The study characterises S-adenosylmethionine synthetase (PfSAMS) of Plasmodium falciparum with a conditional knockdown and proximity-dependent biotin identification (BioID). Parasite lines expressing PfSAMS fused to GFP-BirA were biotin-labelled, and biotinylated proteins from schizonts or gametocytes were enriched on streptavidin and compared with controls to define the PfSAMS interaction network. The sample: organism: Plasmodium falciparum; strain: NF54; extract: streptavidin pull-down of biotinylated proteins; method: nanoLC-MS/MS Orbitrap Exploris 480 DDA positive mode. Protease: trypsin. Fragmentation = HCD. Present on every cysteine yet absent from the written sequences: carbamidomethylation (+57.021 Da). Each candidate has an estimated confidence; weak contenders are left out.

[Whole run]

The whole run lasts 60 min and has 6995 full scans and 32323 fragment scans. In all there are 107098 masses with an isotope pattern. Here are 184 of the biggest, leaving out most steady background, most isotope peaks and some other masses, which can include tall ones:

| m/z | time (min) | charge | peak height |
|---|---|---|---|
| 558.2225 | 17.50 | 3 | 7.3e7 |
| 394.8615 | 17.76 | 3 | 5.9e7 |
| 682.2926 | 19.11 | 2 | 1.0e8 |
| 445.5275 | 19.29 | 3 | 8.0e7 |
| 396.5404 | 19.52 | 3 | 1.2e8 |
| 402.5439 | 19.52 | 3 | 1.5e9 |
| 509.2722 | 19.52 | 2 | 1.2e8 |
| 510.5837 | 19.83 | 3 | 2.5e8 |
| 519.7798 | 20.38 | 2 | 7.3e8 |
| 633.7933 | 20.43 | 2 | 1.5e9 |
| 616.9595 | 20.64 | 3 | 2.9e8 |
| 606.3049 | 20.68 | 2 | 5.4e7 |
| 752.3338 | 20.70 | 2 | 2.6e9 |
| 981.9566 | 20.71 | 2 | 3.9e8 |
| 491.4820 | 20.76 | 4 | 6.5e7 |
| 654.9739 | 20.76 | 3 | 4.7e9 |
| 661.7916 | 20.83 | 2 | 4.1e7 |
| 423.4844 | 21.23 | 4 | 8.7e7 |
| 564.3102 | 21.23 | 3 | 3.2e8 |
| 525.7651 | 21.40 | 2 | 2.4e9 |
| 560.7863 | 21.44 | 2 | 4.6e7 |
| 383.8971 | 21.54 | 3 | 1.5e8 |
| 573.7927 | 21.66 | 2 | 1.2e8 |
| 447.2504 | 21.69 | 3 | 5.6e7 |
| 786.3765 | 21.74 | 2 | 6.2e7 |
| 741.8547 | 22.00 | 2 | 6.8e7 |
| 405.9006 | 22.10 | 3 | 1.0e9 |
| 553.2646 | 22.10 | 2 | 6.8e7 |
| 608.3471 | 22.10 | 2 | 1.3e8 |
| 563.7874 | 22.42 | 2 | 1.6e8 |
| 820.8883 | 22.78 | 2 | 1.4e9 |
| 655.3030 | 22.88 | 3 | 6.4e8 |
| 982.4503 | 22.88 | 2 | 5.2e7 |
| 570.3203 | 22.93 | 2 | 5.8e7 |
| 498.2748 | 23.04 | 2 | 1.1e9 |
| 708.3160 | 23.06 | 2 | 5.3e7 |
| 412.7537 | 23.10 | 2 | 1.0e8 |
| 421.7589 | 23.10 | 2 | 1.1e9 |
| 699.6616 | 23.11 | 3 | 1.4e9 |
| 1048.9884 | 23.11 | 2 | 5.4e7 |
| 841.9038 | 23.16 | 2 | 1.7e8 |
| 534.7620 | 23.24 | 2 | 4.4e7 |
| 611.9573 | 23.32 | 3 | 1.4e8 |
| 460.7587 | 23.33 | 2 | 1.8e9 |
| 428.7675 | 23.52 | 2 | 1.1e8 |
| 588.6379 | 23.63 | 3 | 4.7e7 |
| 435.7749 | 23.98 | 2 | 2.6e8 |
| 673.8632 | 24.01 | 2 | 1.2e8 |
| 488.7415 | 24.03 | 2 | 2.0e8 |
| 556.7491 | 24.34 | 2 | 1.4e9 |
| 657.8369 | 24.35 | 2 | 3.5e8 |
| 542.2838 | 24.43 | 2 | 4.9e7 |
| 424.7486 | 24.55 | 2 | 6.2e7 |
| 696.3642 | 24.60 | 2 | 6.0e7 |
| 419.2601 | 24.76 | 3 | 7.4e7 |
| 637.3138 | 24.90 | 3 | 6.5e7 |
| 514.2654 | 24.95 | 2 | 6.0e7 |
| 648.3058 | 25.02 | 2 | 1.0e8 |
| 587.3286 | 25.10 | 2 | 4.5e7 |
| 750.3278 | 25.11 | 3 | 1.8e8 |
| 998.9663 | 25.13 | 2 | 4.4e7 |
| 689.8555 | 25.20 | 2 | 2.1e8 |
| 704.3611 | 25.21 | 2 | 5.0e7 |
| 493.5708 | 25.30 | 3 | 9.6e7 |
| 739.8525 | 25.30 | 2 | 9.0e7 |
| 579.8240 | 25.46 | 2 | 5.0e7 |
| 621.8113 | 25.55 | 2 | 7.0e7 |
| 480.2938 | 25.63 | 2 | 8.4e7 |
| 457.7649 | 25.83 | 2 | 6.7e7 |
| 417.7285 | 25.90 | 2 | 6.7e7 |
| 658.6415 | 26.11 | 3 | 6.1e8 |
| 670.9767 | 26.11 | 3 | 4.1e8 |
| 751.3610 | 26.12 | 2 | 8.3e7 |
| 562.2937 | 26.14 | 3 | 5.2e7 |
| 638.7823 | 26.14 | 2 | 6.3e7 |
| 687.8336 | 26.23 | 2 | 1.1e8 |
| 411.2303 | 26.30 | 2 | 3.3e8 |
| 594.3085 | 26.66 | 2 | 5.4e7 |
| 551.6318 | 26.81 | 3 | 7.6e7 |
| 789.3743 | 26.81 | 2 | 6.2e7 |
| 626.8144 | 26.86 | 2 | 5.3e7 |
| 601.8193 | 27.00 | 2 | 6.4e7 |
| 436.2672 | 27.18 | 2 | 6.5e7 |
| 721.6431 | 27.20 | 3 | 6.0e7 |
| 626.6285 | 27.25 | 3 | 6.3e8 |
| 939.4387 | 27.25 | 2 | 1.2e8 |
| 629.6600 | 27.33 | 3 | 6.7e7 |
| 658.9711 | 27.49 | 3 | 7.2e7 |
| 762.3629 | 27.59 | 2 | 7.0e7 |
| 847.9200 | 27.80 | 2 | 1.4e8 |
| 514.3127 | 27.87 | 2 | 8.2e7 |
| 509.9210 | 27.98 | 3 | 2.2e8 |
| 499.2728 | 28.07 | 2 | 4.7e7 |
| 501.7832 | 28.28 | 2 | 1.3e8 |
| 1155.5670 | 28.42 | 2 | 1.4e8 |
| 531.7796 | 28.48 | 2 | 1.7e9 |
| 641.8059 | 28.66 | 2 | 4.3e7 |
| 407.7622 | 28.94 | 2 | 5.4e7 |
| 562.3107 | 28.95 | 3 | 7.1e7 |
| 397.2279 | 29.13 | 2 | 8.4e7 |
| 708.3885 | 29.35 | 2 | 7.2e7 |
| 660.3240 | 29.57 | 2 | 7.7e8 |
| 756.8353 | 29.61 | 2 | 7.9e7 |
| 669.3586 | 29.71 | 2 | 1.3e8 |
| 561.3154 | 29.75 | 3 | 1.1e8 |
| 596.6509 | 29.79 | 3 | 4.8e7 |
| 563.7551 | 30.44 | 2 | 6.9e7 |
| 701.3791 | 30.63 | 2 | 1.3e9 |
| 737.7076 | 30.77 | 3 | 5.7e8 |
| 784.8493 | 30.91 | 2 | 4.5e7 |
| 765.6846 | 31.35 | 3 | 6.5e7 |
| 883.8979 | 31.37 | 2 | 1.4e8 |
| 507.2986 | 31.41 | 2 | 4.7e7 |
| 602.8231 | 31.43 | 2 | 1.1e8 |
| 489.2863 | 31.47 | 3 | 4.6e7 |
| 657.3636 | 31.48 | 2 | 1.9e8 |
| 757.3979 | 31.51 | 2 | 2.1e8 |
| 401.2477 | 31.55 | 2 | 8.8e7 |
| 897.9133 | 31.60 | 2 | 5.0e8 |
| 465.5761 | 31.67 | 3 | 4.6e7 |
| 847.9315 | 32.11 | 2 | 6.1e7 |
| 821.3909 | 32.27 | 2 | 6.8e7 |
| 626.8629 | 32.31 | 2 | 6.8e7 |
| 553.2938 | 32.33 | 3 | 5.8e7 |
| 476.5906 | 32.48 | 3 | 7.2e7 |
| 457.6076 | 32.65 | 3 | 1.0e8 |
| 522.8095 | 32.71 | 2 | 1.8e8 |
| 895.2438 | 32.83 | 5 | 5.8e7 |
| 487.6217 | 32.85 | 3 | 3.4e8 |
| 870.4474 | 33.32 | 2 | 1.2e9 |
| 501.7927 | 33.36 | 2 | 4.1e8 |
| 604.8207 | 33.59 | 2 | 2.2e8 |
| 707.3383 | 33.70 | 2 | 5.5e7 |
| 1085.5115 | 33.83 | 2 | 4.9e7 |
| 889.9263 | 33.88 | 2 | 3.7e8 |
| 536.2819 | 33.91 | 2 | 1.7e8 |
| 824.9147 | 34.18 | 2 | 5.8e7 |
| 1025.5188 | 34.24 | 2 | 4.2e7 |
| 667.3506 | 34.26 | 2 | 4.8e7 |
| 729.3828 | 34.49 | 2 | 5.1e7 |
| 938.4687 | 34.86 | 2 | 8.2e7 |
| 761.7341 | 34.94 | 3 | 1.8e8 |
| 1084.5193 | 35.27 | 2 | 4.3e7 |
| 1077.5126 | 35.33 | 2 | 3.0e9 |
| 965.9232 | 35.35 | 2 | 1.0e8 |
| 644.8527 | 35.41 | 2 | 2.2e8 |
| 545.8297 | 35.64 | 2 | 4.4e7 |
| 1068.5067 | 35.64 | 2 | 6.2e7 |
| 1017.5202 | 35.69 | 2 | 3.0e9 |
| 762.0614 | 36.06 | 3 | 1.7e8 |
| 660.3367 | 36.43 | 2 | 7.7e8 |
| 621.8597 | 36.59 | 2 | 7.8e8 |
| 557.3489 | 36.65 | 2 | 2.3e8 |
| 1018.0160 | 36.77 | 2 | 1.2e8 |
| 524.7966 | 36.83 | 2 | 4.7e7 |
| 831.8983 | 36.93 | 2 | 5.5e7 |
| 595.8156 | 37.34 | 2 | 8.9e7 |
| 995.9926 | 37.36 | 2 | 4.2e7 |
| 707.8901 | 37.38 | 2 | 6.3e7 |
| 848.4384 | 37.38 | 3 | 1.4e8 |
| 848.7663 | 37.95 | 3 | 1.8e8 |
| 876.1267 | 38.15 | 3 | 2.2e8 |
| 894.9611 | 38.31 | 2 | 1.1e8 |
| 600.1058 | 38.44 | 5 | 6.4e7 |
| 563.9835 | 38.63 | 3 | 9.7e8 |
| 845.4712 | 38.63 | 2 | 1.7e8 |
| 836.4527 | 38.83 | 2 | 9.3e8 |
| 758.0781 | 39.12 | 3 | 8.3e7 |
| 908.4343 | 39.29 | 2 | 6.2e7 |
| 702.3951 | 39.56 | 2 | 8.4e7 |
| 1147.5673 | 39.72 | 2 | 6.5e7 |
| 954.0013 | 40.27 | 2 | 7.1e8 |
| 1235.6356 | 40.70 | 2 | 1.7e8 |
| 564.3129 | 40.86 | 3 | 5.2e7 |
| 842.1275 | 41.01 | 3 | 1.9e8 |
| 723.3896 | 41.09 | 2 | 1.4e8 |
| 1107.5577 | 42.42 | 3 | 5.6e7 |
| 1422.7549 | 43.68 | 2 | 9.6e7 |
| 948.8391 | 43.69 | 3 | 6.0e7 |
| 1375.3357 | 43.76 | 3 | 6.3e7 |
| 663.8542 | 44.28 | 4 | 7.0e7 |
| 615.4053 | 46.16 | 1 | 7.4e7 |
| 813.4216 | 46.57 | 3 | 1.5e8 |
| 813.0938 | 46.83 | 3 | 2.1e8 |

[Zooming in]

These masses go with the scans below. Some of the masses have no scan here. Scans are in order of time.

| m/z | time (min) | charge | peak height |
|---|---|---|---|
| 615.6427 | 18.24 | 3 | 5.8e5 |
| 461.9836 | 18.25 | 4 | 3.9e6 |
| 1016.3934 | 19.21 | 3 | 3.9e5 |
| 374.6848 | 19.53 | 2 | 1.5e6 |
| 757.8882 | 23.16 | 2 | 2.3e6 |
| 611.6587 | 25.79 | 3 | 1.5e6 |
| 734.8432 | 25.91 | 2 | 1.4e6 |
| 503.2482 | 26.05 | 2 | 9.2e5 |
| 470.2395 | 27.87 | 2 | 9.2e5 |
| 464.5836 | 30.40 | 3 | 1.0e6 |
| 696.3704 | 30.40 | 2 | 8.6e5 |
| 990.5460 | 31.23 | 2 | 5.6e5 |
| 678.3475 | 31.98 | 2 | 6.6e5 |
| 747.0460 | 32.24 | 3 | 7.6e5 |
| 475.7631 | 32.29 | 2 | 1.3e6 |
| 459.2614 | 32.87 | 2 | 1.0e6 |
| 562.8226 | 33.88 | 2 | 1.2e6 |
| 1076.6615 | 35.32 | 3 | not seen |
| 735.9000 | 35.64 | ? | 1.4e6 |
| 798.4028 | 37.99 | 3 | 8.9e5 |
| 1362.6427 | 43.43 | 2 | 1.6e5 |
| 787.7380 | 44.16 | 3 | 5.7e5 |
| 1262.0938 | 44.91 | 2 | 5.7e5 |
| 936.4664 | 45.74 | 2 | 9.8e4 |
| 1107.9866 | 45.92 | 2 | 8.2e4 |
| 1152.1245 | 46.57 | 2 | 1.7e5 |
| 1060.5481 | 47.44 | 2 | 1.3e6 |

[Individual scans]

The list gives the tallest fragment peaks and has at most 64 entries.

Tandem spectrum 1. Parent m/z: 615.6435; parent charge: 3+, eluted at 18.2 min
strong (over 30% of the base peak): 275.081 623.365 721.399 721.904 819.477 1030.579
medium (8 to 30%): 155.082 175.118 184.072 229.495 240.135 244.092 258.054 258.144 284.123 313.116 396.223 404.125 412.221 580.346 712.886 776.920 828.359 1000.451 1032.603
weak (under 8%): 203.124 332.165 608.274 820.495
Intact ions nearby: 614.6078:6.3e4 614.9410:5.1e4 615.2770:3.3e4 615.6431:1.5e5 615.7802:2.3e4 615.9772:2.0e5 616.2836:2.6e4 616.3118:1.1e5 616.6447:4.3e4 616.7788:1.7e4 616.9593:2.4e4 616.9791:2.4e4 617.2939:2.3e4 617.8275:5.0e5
Suggested sequence: NCEPGEKPNPVPTHLR, probability 90%
Explained peaks: PG internal 155.08, y1 175.12, EK-H2O internal 240.14, b2-NH3 258.05, EK internal 258.14, b2 275.08, EPG internal 284.12, b3 404.13, PGEK internal 412.22, y5 623.37, y13-NH3++ 712.89, y13++ 721.40, y13++ isotope 721.90, y14-H2O++ 776.92, y7 819.48, y9 1030.58

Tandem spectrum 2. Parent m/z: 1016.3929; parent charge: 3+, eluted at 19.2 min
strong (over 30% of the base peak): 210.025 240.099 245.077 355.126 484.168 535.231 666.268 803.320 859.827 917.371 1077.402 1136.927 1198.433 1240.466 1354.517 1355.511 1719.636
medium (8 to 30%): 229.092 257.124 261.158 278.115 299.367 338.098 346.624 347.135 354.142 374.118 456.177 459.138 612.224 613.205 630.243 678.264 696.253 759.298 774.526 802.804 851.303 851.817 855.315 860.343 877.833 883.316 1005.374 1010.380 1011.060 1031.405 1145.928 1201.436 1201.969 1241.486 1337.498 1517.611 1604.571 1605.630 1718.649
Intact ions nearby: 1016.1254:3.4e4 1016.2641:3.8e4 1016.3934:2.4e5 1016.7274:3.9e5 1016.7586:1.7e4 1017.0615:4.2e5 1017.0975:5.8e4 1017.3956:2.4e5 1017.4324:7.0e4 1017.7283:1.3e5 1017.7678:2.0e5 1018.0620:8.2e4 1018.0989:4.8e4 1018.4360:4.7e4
Suggested sequence: QQDEEQNNDDINSYNYCNHMCNNK, probability 99%
Explained peaks: NN internal 229.09, b2-NH3 240.10, DE internal 245.08, b2 257.12, y2 261.16, YN internal 278.12, b3-H2O 354.14, b3-NH3 355.13, DEE internal 374.12, b4-NH3 484.17, y4 535.23, b5-H2O 612.22, b5-NH3 613.21, b5 630.24, y5 666.27, y11++ 759.30, y12++ 802.80, y6 803.32, y13-NH3++ 851.30, b7-NH3 855.32, y13++ 859.83, y7 917.37, precursor-H2O+++ 1010.38, y16++ 1031.41, y8 1077.40, y18-NH3++ 1136.93, b10-H2O 1198.43, y9 1240.47, y10-NH3 1337.50, y10 1354.52, y10 isotope 1355.51, y13 1718.65

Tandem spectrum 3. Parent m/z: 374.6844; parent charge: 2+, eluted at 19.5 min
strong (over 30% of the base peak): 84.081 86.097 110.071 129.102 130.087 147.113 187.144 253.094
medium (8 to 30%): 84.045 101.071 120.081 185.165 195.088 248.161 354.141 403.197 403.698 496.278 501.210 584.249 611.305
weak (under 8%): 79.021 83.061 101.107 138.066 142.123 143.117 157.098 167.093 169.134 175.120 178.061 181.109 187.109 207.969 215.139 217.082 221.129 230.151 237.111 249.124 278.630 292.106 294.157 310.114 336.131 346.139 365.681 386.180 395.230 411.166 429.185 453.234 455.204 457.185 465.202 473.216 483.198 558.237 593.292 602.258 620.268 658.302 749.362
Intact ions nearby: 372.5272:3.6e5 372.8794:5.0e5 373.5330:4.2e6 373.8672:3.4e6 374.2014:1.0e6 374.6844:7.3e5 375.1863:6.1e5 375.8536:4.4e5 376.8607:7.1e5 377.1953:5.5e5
Suggested sequence: unknown

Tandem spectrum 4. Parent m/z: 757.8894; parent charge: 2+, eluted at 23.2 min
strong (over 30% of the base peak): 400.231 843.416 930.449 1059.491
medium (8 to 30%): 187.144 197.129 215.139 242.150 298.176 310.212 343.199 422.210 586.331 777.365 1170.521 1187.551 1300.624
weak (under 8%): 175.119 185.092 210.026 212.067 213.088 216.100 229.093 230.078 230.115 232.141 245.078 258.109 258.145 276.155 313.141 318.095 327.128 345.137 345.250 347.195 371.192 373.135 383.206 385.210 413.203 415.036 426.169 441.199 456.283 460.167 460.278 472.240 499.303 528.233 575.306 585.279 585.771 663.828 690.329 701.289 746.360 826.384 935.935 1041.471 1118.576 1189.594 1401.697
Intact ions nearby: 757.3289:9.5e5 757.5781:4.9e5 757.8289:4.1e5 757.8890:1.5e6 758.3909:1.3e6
Suggested sequence: ITLQESPCSVPAGR, probability 99%
Explained peaks: y1 175.12, SP internal 185.09, a2 187.14, b2-H2O 197.13, b2 215.14, QE-CO internal 230.12, y2 232.14, LQ internal 242.15, QE internal 258.11, b3-H2O 310.21, TLQ internal 343.20, LQE internal 371.19, y4-NH3 383.21, y4 400.23, y8-H2O++ 413.20, y8++ 422.21, b4 456.28, TLQE internal 472.24, y5 499.30, y11-H2O++ 585.28, y11-NH3++ 585.77, y6 586.33, y7 746.36, y8-NH3 826.38, y8 843.42, y9 930.45, y10-H2O 1041.47, y10 1059.49, y11-NH3 1170.52, y11 1187.55, y12 1300.62

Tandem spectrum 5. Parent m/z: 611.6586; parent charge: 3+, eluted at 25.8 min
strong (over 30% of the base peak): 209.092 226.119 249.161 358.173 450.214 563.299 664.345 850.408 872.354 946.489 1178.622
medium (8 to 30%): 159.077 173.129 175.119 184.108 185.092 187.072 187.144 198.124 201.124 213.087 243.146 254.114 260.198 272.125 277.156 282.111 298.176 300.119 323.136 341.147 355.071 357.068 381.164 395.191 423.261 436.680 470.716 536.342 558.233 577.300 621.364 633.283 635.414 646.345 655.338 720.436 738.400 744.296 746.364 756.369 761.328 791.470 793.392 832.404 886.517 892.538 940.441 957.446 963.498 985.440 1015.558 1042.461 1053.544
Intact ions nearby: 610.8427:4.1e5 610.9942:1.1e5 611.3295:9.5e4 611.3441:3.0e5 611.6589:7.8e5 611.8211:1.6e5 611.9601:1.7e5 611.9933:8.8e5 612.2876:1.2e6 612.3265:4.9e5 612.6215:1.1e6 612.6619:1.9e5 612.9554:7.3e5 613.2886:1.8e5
Suggested sequence: NKDPSIYENHVLYLK, probability 99%
Explained peaks: b2-NH3 226.12, b2 243.15, y2 260.20, DPS-H2O internal 282.11, PSI internal 298.18, DPS internal 300.12, b3-NH3 341.15, b3 358.17, y3 423.26, y4 536.34, y5 635.41, b6 655.34, y12++ 738.40, y7 886.52, y8 1015.56, y9 1178.62

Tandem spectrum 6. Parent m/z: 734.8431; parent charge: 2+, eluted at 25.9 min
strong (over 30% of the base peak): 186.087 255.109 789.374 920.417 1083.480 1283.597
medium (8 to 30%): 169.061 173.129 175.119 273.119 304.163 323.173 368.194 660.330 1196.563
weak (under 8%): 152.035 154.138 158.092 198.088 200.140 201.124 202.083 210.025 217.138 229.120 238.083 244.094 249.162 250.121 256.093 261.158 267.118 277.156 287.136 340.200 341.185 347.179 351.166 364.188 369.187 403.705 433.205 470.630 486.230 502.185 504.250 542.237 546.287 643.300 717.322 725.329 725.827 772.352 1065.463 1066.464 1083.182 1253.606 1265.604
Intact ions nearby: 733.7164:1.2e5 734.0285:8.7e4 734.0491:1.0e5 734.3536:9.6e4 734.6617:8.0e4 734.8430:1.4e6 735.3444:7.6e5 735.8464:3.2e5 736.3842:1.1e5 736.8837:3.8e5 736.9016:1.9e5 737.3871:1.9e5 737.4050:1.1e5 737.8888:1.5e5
Suggested sequence: GQSLYMENLEER, probability 99%
Explained peaks: a2 158.09, b2-NH3 169.06, SL-CO internal 173.13, y1 175.12, b2 186.09, SL internal 201.12, EN internal 244.09, LY-CO internal 249.16, b3-H2O 255.11, b3-NH3 256.09, b3 273.12, LY internal 277.16, y2-NH3 287.14, y2 304.16, SLY internal 364.19, b4-H2O 368.19, y3 433.21, y8++ 542.24, y4 546.29, y5-NH3 643.30, y5 660.33, y6-NH3 772.35, y6 789.37, y7 920.42, y8-H2O 1065.46, y8 1083.48, y9 1196.56, y10 1283.60

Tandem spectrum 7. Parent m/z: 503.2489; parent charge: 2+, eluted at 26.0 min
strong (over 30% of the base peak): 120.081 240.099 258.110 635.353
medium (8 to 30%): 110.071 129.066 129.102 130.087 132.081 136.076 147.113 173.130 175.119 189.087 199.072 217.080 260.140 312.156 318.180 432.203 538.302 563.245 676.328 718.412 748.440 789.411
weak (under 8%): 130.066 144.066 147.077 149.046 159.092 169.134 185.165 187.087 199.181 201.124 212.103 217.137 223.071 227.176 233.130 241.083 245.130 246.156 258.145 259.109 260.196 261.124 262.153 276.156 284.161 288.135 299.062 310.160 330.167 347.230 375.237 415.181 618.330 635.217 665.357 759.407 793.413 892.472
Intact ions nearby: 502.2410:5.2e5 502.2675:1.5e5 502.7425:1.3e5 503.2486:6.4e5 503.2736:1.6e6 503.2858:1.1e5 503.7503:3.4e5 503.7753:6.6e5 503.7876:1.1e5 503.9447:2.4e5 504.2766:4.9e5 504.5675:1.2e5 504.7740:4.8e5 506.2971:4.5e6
Suggested sequence: DTLLMPCR, probability 99%
Explained peaks: y1 175.12, a2 189.09, b2-H2O 199.07, b2 217.08, b3-H2O 312.16, b3 330.17, y3-NH3 415.18, y3 432.20, y4 563.25, y5 676.33, y6 789.41

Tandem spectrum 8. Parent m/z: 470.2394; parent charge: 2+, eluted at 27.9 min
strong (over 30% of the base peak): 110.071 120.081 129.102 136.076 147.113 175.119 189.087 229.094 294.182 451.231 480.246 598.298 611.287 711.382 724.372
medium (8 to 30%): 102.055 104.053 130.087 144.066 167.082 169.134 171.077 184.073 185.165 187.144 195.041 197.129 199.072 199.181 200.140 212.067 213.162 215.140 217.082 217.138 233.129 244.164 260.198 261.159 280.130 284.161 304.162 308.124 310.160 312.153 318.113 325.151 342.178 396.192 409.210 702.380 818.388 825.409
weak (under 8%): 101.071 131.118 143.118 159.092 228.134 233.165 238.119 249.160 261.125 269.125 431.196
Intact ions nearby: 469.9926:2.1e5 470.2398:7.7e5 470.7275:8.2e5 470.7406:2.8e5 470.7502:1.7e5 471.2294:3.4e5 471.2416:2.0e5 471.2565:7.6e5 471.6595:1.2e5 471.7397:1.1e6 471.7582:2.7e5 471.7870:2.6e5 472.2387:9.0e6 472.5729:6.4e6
Suggested sequence: NNLFFER, probability 99%
Explained peaks: imm(E) 102.06, imm(F) 120.08, y1 175.12, b2-NH3 212.07, b2 229.09, y2 304.16, b3-NH3 325.15, b3 342.18, y3 451.23, y4 598.30, y5 711.38
Probable co-eluting peptide: DTLMADFK [z=2] - y1 147.11, b2 217.08, y2 294.18, y3 409.21, y4 480.25, y5 611.29, y6 724.37

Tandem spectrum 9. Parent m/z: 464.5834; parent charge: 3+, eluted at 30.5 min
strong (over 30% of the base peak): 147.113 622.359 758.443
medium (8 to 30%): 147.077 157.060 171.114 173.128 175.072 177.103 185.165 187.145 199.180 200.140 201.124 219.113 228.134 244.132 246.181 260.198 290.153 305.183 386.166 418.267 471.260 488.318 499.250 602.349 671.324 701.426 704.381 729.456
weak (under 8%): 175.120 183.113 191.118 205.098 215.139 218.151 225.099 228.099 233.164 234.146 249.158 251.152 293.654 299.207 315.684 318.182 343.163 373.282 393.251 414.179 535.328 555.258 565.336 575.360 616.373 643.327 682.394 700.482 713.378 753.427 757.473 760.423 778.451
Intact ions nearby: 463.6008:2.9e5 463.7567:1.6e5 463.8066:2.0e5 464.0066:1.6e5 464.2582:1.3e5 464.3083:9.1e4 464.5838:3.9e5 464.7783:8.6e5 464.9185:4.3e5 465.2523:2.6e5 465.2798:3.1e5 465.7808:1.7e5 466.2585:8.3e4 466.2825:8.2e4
Suggested sequence: FEHSLGVGFLSAK, probability 99%
Explained peaks: y1 147.11, y2-H2O 200.14, y2-NH3 201.12, y2 218.15, y3 305.18, GFL internal 318.18, b3 414.18, y4 418.27, y5 565.34, y6 622.36, a6 643.33, b6 671.32, y8 778.45
Probable co-eluting peptide: GIGVNDLLK [z=2] - b2 171.11, b3 228.13, y2 260.20, y3 373.28, y6 701.43, y7 758.44

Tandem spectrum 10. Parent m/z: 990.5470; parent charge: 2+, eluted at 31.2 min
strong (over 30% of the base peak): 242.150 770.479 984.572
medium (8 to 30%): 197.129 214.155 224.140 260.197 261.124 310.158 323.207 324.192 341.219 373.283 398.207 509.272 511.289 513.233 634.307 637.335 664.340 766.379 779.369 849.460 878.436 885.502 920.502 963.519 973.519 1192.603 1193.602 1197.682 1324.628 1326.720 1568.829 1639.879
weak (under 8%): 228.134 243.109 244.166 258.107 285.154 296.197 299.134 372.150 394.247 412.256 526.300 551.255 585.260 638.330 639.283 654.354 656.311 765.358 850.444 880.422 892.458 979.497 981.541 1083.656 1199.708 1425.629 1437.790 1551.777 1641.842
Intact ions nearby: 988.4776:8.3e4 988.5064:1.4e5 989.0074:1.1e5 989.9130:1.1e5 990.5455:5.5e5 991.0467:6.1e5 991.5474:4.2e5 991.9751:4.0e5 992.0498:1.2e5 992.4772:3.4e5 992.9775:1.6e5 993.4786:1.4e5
Suggested sequence: QLVANQENVVDPSNVIIK, probability 99%
Explained peaks: a2 214.16, b2-H2O 224.14, b2 242.15, NQ internal 243.11, QE internal 258.11, y2 260.20, VAN internal 285.15, PSN internal 299.13, b3-H2O 323.21, b3-NH3 324.19, b3 341.22, NQE internal 372.15, y3 373.28, b4-H2O 394.25, PSNV internal 398.21, b4 412.26, b5-NH3 509.27, PSNVI internal 511.29, b5 526.30, b6-NH3 637.34, b6 654.35, b7-NH3 766.38, y7 770.48, b8-NH3 880.42, y8 885.50, b9-NH3 979.50, precursor-H2O++ 981.54, y9 984.57, b11-H2O 1192.60, b11-H2O isotope 1193.60, y11 1197.68, y12 1326.72, y14 1568.83, y15 1639.88

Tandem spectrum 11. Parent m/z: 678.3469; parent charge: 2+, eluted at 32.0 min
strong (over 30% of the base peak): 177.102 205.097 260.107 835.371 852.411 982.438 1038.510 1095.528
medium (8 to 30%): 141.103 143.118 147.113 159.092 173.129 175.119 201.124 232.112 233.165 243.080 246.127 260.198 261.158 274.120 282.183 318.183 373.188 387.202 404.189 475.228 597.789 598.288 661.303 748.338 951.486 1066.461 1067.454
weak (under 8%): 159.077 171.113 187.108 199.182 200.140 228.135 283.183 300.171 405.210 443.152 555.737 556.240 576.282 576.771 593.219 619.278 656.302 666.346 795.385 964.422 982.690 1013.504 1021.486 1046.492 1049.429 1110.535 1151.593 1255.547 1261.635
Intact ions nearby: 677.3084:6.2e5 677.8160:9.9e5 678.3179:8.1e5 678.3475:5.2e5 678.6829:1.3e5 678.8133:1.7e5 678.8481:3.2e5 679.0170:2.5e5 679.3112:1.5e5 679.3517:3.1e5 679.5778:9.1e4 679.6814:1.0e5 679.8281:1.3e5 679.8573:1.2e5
Suggested sequence: GFLSVGEENYLK, probability 99%
Explained peaks: y1 147.11, a2 177.10, b2 205.10, y2 260.20, b3-H2O 300.17, b3 318.18, b4-H2O 387.20, b4 405.21, y5 666.35, y6 795.39, y7 852.41, y8 951.49, y9-NH3 1021.49, y9 1038.51, y10 1151.59
Probable co-eluting peptide: VCIFSSWAGGDR [z=2] - y1 175.12, b2 260.11, b3 373.19, y4 404.19, y5 475.23, y6 661.30, y7 748.34, y8 835.37, y9 982.44, y10 1095.53, y11 1255.55

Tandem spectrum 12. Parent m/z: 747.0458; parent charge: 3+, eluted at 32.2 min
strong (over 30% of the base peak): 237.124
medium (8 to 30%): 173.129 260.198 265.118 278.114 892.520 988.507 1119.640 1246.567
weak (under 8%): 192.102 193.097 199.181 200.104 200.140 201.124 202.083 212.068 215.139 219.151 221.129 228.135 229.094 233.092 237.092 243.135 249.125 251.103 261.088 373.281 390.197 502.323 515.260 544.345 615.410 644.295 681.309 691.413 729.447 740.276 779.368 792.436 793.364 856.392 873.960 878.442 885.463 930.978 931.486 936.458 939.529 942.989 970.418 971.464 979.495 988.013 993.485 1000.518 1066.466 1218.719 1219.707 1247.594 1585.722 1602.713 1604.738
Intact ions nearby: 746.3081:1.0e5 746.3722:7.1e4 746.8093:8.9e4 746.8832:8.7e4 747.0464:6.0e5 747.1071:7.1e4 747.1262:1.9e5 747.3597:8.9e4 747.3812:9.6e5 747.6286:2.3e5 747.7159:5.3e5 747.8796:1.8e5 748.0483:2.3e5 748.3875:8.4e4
Suggested sequence: TYNNYNNHVNLYNIEIIK, probability 99%
Explained peaks: NL-CO internal 200.14, IE-CO internal 215.14, NL internal 228.14, NN internal 229.09, a2 237.12, IE internal 243.14, y2 260.20, b2 265.12, YN internal 278.11, y3 373.28, y4 502.32, y5 615.41, y6 729.45, y13++ 792.44, y14++ 873.96, y7 892.52, y15++ 930.98, y15++ isotope 931.49, y16-NH3++ 979.50, y16++ 988.01, y16++ isotope 988.51, y9 1119.64, y10 1218.72

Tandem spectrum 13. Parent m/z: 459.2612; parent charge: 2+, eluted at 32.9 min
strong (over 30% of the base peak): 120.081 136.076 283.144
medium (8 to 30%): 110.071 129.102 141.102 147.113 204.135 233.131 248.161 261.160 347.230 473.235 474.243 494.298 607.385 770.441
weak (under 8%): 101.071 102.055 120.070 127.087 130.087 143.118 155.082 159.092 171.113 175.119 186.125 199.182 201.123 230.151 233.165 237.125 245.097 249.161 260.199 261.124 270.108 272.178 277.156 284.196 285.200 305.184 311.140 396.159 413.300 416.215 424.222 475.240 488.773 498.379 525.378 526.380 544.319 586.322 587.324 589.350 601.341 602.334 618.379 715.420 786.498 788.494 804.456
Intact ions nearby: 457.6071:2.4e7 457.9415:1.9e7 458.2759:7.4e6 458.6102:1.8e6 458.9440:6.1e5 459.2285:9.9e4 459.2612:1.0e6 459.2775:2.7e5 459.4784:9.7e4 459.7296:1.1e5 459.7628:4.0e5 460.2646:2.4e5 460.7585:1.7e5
Suggested sequence: FYIFVTK, probability 99%
Explained peaks: imm(F) 120.08, y1-H2O 129.10, y1-NH3 130.09, imm(Y) 136.08, y1 147.11, VT internal 201.12, y2-H2O 230.15, IF-CO internal 233.17, y2 248.16, YI-CO internal 249.16, IF internal 261.16, YI internal 277.16, a2 283.14, b2 311.14, y3 347.23, b3 424.22, y4 494.30, y5 607.39, y6 770.44

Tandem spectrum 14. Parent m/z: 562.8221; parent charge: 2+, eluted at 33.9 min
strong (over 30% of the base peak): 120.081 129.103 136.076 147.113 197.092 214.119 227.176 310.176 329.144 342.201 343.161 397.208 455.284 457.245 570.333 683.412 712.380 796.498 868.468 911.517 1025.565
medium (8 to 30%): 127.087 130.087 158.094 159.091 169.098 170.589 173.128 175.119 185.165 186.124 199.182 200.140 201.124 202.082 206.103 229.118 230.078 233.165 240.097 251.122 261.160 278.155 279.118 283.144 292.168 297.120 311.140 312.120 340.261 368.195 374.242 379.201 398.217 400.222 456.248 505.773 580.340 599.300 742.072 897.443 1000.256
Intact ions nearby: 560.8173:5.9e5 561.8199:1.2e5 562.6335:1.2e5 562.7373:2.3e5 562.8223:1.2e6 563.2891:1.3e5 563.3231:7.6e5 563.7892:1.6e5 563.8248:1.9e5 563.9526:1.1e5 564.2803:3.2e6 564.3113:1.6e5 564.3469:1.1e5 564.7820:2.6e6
Suggested sequence: VNDIIIFYK, probability 99%
Explained peaks: imm(F) 120.08, y1-H2O 129.10, y1-NH3 130.09, imm(Y) 136.08, y1 147.11, a2 186.12, b2-NH3 197.09, II-CO internal 199.18, DI-CO internal 201.12, ND-CO internal 202.08, b2 214.12, II internal 227.18, DI internal 229.12, ND internal 230.08, IF-CO internal 233.17, IF internal 261.16, FY-CO internal 283.14, y2-H2O 292.17, y2 310.18, FY internal 311.14, b3-NH3 312.12, b3 329.14, III internal 340.26, DII internal 342.20, NDI internal 343.16, IIF internal 374.24, DIII internal 455.28, NDII internal 456.25, y3 457.25, y4 570.33, y5 683.41, y6 796.50, y7 911.52, y8 1025.57

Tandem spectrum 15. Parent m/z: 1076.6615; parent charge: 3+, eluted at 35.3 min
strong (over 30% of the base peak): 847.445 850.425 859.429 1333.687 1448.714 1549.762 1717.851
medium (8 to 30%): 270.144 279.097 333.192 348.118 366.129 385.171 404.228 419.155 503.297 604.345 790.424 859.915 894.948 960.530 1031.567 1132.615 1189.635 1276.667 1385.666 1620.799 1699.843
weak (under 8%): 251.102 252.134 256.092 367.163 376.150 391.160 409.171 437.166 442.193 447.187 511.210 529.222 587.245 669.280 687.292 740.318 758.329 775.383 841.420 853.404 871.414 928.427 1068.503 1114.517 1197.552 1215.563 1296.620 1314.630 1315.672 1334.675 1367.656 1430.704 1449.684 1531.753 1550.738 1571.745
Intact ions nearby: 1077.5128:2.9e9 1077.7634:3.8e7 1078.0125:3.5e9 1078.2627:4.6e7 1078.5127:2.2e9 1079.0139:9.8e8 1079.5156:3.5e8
Suggested sequence: unassigned

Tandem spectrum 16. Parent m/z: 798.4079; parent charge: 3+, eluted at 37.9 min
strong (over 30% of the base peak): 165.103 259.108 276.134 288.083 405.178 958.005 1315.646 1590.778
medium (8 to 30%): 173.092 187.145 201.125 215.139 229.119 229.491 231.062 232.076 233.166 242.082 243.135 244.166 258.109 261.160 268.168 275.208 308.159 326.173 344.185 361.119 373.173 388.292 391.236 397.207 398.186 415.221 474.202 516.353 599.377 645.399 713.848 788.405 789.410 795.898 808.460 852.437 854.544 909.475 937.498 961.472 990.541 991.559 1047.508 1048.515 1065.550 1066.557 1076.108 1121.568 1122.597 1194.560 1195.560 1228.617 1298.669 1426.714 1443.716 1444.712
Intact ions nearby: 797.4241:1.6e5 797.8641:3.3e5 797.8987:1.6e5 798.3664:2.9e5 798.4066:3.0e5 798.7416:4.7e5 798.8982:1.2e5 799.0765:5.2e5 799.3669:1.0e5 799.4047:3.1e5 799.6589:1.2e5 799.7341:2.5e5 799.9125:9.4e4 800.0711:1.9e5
Suggested sequence: FQEITALFQSYQEYEQLKK, probability 99%
Explained peaks: b2-NH3 259.11, y2 275.21, b2 276.13, EIT-H2O internal 326.17, EIT internal 344.19, y3 388.29, b3 405.18, EITA internal 415.22, y4 516.35, y5 645.40, y11-NH3++ 713.85, y12++ 795.90, y6 808.46, y13++ 852.44, y7 937.50, y8-NH3 1048.52, y8 1065.55, y8 isotope 1066.56, y9 1228.62, y10 1315.65, y11 1443.72, y11 isotope 1444.71, y12 1590.78

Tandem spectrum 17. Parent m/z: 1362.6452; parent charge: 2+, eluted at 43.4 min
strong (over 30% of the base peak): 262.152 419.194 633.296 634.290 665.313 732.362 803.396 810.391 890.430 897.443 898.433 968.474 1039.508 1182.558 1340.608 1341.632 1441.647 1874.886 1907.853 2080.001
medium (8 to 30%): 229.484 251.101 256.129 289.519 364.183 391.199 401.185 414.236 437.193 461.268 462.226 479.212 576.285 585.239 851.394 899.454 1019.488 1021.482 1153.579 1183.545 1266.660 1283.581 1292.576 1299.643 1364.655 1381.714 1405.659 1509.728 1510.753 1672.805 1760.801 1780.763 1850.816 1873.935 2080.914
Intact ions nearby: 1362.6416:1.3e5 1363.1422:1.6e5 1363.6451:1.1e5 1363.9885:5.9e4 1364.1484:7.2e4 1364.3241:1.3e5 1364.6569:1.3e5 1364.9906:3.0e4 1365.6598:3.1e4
Suggested sequence: SVSYIDWNSYEDLIAASSFDNSLK, probability 90%
Explained peaks: b3-H2O 256.13, b4-H2O 419.19, y4 461.27, SYID internal 479.21, b6 665.31, y7 810.39, b7 851.39, y8 897.44, y9 968.47, y10-H2O 1021.48, y10 1039.51, y14 1509.73, y15 1672.81

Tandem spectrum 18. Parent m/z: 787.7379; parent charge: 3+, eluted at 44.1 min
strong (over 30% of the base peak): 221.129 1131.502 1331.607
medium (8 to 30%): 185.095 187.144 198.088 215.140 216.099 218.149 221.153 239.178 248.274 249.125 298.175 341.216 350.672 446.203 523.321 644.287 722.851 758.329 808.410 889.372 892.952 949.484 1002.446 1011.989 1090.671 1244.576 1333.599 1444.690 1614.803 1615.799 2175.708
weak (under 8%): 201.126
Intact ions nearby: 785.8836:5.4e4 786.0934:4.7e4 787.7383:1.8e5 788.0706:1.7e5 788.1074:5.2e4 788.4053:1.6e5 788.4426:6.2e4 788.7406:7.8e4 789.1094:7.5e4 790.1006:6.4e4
Suggested sequence: TFNTIGIGLLSLELMNHCEAK, probability 99%
Explained peaks: TI-CO internal 187.14, NT-H2O internal 198.09, y2-NH3 201.13, TI internal 215.14, NT internal 216.10, y2 218.15, a2 221.13, b2 249.13, IGIG internal 341.22, b4-H2O 446.20, y5 644.29, y12++ 722.85, y6 758.33, y7 889.37, y16++ 892.95, y17++ 949.48, y8 1002.45, y9 1131.50, y10 1244.58, y11 1331.61, y12 1444.69, y14 1614.80, y14 isotope 1615.80

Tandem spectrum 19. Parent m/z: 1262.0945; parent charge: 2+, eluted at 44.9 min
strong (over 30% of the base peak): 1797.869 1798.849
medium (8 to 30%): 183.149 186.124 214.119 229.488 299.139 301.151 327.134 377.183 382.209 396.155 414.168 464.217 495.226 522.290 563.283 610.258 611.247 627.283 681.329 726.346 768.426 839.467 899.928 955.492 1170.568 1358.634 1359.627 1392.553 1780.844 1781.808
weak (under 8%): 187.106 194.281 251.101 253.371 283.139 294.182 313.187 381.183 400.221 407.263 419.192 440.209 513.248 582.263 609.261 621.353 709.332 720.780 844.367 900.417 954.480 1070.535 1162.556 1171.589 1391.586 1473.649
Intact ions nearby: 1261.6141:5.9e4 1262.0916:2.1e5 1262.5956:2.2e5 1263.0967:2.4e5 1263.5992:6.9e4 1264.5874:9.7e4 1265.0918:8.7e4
Suggested sequence: YYSVNVPLNDGMTDDAFVDLFK, probability 99%
Explained peaks: VN-CO internal 186.12, SV internal 187.11, VN internal 214.12, YS internal 251.10, SVN-H2O internal 283.14, y2 294.18, a2 299.14, SVN internal 301.15, VNV internal 313.19, b2 327.13, b3-H2O 396.16, SVNV internal 400.22, y3 407.26, b3 414.17, YSVN internal 464.22, b4-H2O 495.23, y4 522.29, b5-H2O 609.26, b5-NH3 610.26, y5 621.35, b5 627.28, b6-NH3 709.33, b6 726.35, y6 768.43, y7 839.47, y8 954.48, y10 1170.57, y12 1358.63, y12 isotope 1359.63, y13 1473.65, y16-NH3 1780.84, y16 1797.87

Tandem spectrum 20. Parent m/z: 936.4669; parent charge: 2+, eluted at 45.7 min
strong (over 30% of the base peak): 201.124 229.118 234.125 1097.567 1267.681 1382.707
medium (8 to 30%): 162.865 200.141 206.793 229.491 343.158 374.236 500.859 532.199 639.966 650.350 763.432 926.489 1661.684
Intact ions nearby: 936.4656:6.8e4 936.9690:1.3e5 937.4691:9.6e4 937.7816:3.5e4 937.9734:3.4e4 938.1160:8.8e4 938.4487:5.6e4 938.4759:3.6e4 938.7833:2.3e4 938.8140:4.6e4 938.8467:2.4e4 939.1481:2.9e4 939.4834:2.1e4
Suggested sequence: DLNFDGLGNYLFENLK, probability 99%
Explained peaks: a2 201.12, b2 229.12, b3 343.16, y3 374.24, y5 650.35, y6 763.43, y7 926.49, y9 1097.57, y11 1267.68, y12 1382.71

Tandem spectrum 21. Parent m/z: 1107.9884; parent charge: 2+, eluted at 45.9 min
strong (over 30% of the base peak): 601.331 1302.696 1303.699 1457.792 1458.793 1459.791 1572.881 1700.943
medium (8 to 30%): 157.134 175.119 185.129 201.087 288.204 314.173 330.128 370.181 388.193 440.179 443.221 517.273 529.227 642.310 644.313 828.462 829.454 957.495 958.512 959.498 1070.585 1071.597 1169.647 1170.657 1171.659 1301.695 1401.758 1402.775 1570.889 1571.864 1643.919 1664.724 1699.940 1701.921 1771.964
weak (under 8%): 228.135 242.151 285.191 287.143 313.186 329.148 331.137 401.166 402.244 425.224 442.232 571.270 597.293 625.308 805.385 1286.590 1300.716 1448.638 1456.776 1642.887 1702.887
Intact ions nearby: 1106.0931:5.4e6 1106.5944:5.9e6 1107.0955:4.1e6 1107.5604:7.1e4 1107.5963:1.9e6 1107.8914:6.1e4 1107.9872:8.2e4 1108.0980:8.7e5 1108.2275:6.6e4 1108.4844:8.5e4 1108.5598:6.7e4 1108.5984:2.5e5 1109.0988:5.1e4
Suggested sequence: [+42.0106]-MITYSEYFDDYVEDLNR, probability 90%
Explained peaks: y1 175.12, b2 287.14, b3-H2O 370.18, b3 388.19, y3 402.24, y4 517.27, y11 1448.64, y13 1664.72

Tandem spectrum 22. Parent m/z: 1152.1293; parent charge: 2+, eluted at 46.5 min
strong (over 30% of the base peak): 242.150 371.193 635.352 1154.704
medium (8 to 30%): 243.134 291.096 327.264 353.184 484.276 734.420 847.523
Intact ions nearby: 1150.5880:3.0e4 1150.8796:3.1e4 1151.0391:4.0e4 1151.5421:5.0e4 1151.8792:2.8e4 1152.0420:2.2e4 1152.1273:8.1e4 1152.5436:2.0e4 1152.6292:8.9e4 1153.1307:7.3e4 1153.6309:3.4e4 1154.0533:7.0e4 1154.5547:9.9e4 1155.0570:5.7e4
Suggested sequence: LQEILEMYEPPIIVFVNQK, probability 90%
Explained peaks: b2 242.15, EI internal 243.13, b3-H2O 353.18, b3 371.19, b4 484.28, y5 635.35, y6 734.42, y10 1154.70

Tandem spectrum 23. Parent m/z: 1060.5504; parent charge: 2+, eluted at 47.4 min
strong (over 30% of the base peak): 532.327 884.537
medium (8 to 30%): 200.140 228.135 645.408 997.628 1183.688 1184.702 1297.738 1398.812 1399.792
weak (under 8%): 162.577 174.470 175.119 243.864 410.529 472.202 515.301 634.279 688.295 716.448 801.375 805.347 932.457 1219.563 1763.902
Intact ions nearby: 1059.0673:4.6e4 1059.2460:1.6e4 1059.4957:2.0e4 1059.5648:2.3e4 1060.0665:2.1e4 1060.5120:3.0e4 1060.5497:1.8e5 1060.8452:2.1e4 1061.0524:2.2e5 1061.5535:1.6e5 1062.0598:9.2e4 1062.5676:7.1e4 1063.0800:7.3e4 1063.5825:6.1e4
Suggested sequence: NLEDSYTNWIPAAIPFLR, probability 99%
Explained peaks: y1 175.12, a2 200.14, b2 228.14, b4 472.20, y4-NH3 515.30, y4 532.33, y5 645.41, y6 716.45, b7-H2O 805.35, y8 884.54, y9 997.63, y10 1183.69, y11 1297.74, y12 1398.81, y15 1763.90

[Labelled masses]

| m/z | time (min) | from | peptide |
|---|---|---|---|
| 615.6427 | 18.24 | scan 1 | NCEPGEKPNPVPTHLR |
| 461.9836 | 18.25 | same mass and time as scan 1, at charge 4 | NCEPGEKPNPVPTHLR |
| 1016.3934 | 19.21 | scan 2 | QQDEEQNNDDINSYNYCNHMCNNK |
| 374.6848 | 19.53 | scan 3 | unknown |
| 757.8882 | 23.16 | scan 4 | ITLQESPCSVPAGR |
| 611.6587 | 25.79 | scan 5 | NKDPSIYENHVLYLK |
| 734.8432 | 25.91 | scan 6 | GQSLYMENLEER |
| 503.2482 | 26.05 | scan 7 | DTLLMPCR |
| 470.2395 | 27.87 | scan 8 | NNLFFER |
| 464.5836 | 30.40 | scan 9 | FEHSLGVGFLSAK |
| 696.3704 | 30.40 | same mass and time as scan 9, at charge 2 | FEHSLGVGFLSAK |
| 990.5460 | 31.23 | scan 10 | QLVANQENVVDPSNVIIK |
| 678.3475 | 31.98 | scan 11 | GFLSVGEENYLK |
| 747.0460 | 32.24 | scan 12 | TYNNYNNHVNLYNIEIIK |
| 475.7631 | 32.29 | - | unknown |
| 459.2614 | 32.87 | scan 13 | FYIFVTK |
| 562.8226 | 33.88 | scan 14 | VNDIIIFYK |
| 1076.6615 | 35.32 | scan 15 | unknown |
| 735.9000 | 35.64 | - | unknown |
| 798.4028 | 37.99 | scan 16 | FQEITALFQSYQEYEQLKK |
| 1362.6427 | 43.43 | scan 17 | SVSYIDWNSYEDLIAASSFDNSLK |
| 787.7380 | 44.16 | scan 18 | TFNTIGIGLLSLELMNHCEAK |
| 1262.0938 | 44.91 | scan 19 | YYSVNVPLNDGMTDDAFVDLFK |
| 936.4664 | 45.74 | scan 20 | DLNFDGLGNYLFENLK |
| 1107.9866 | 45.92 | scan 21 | [+42.0106]-MITYSEYFDDYVEDLNR |
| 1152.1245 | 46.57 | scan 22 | LQEILEMYEPPIIVFVNQK |
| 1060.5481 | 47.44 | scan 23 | NLEDSYTNWIPAAIPFLR |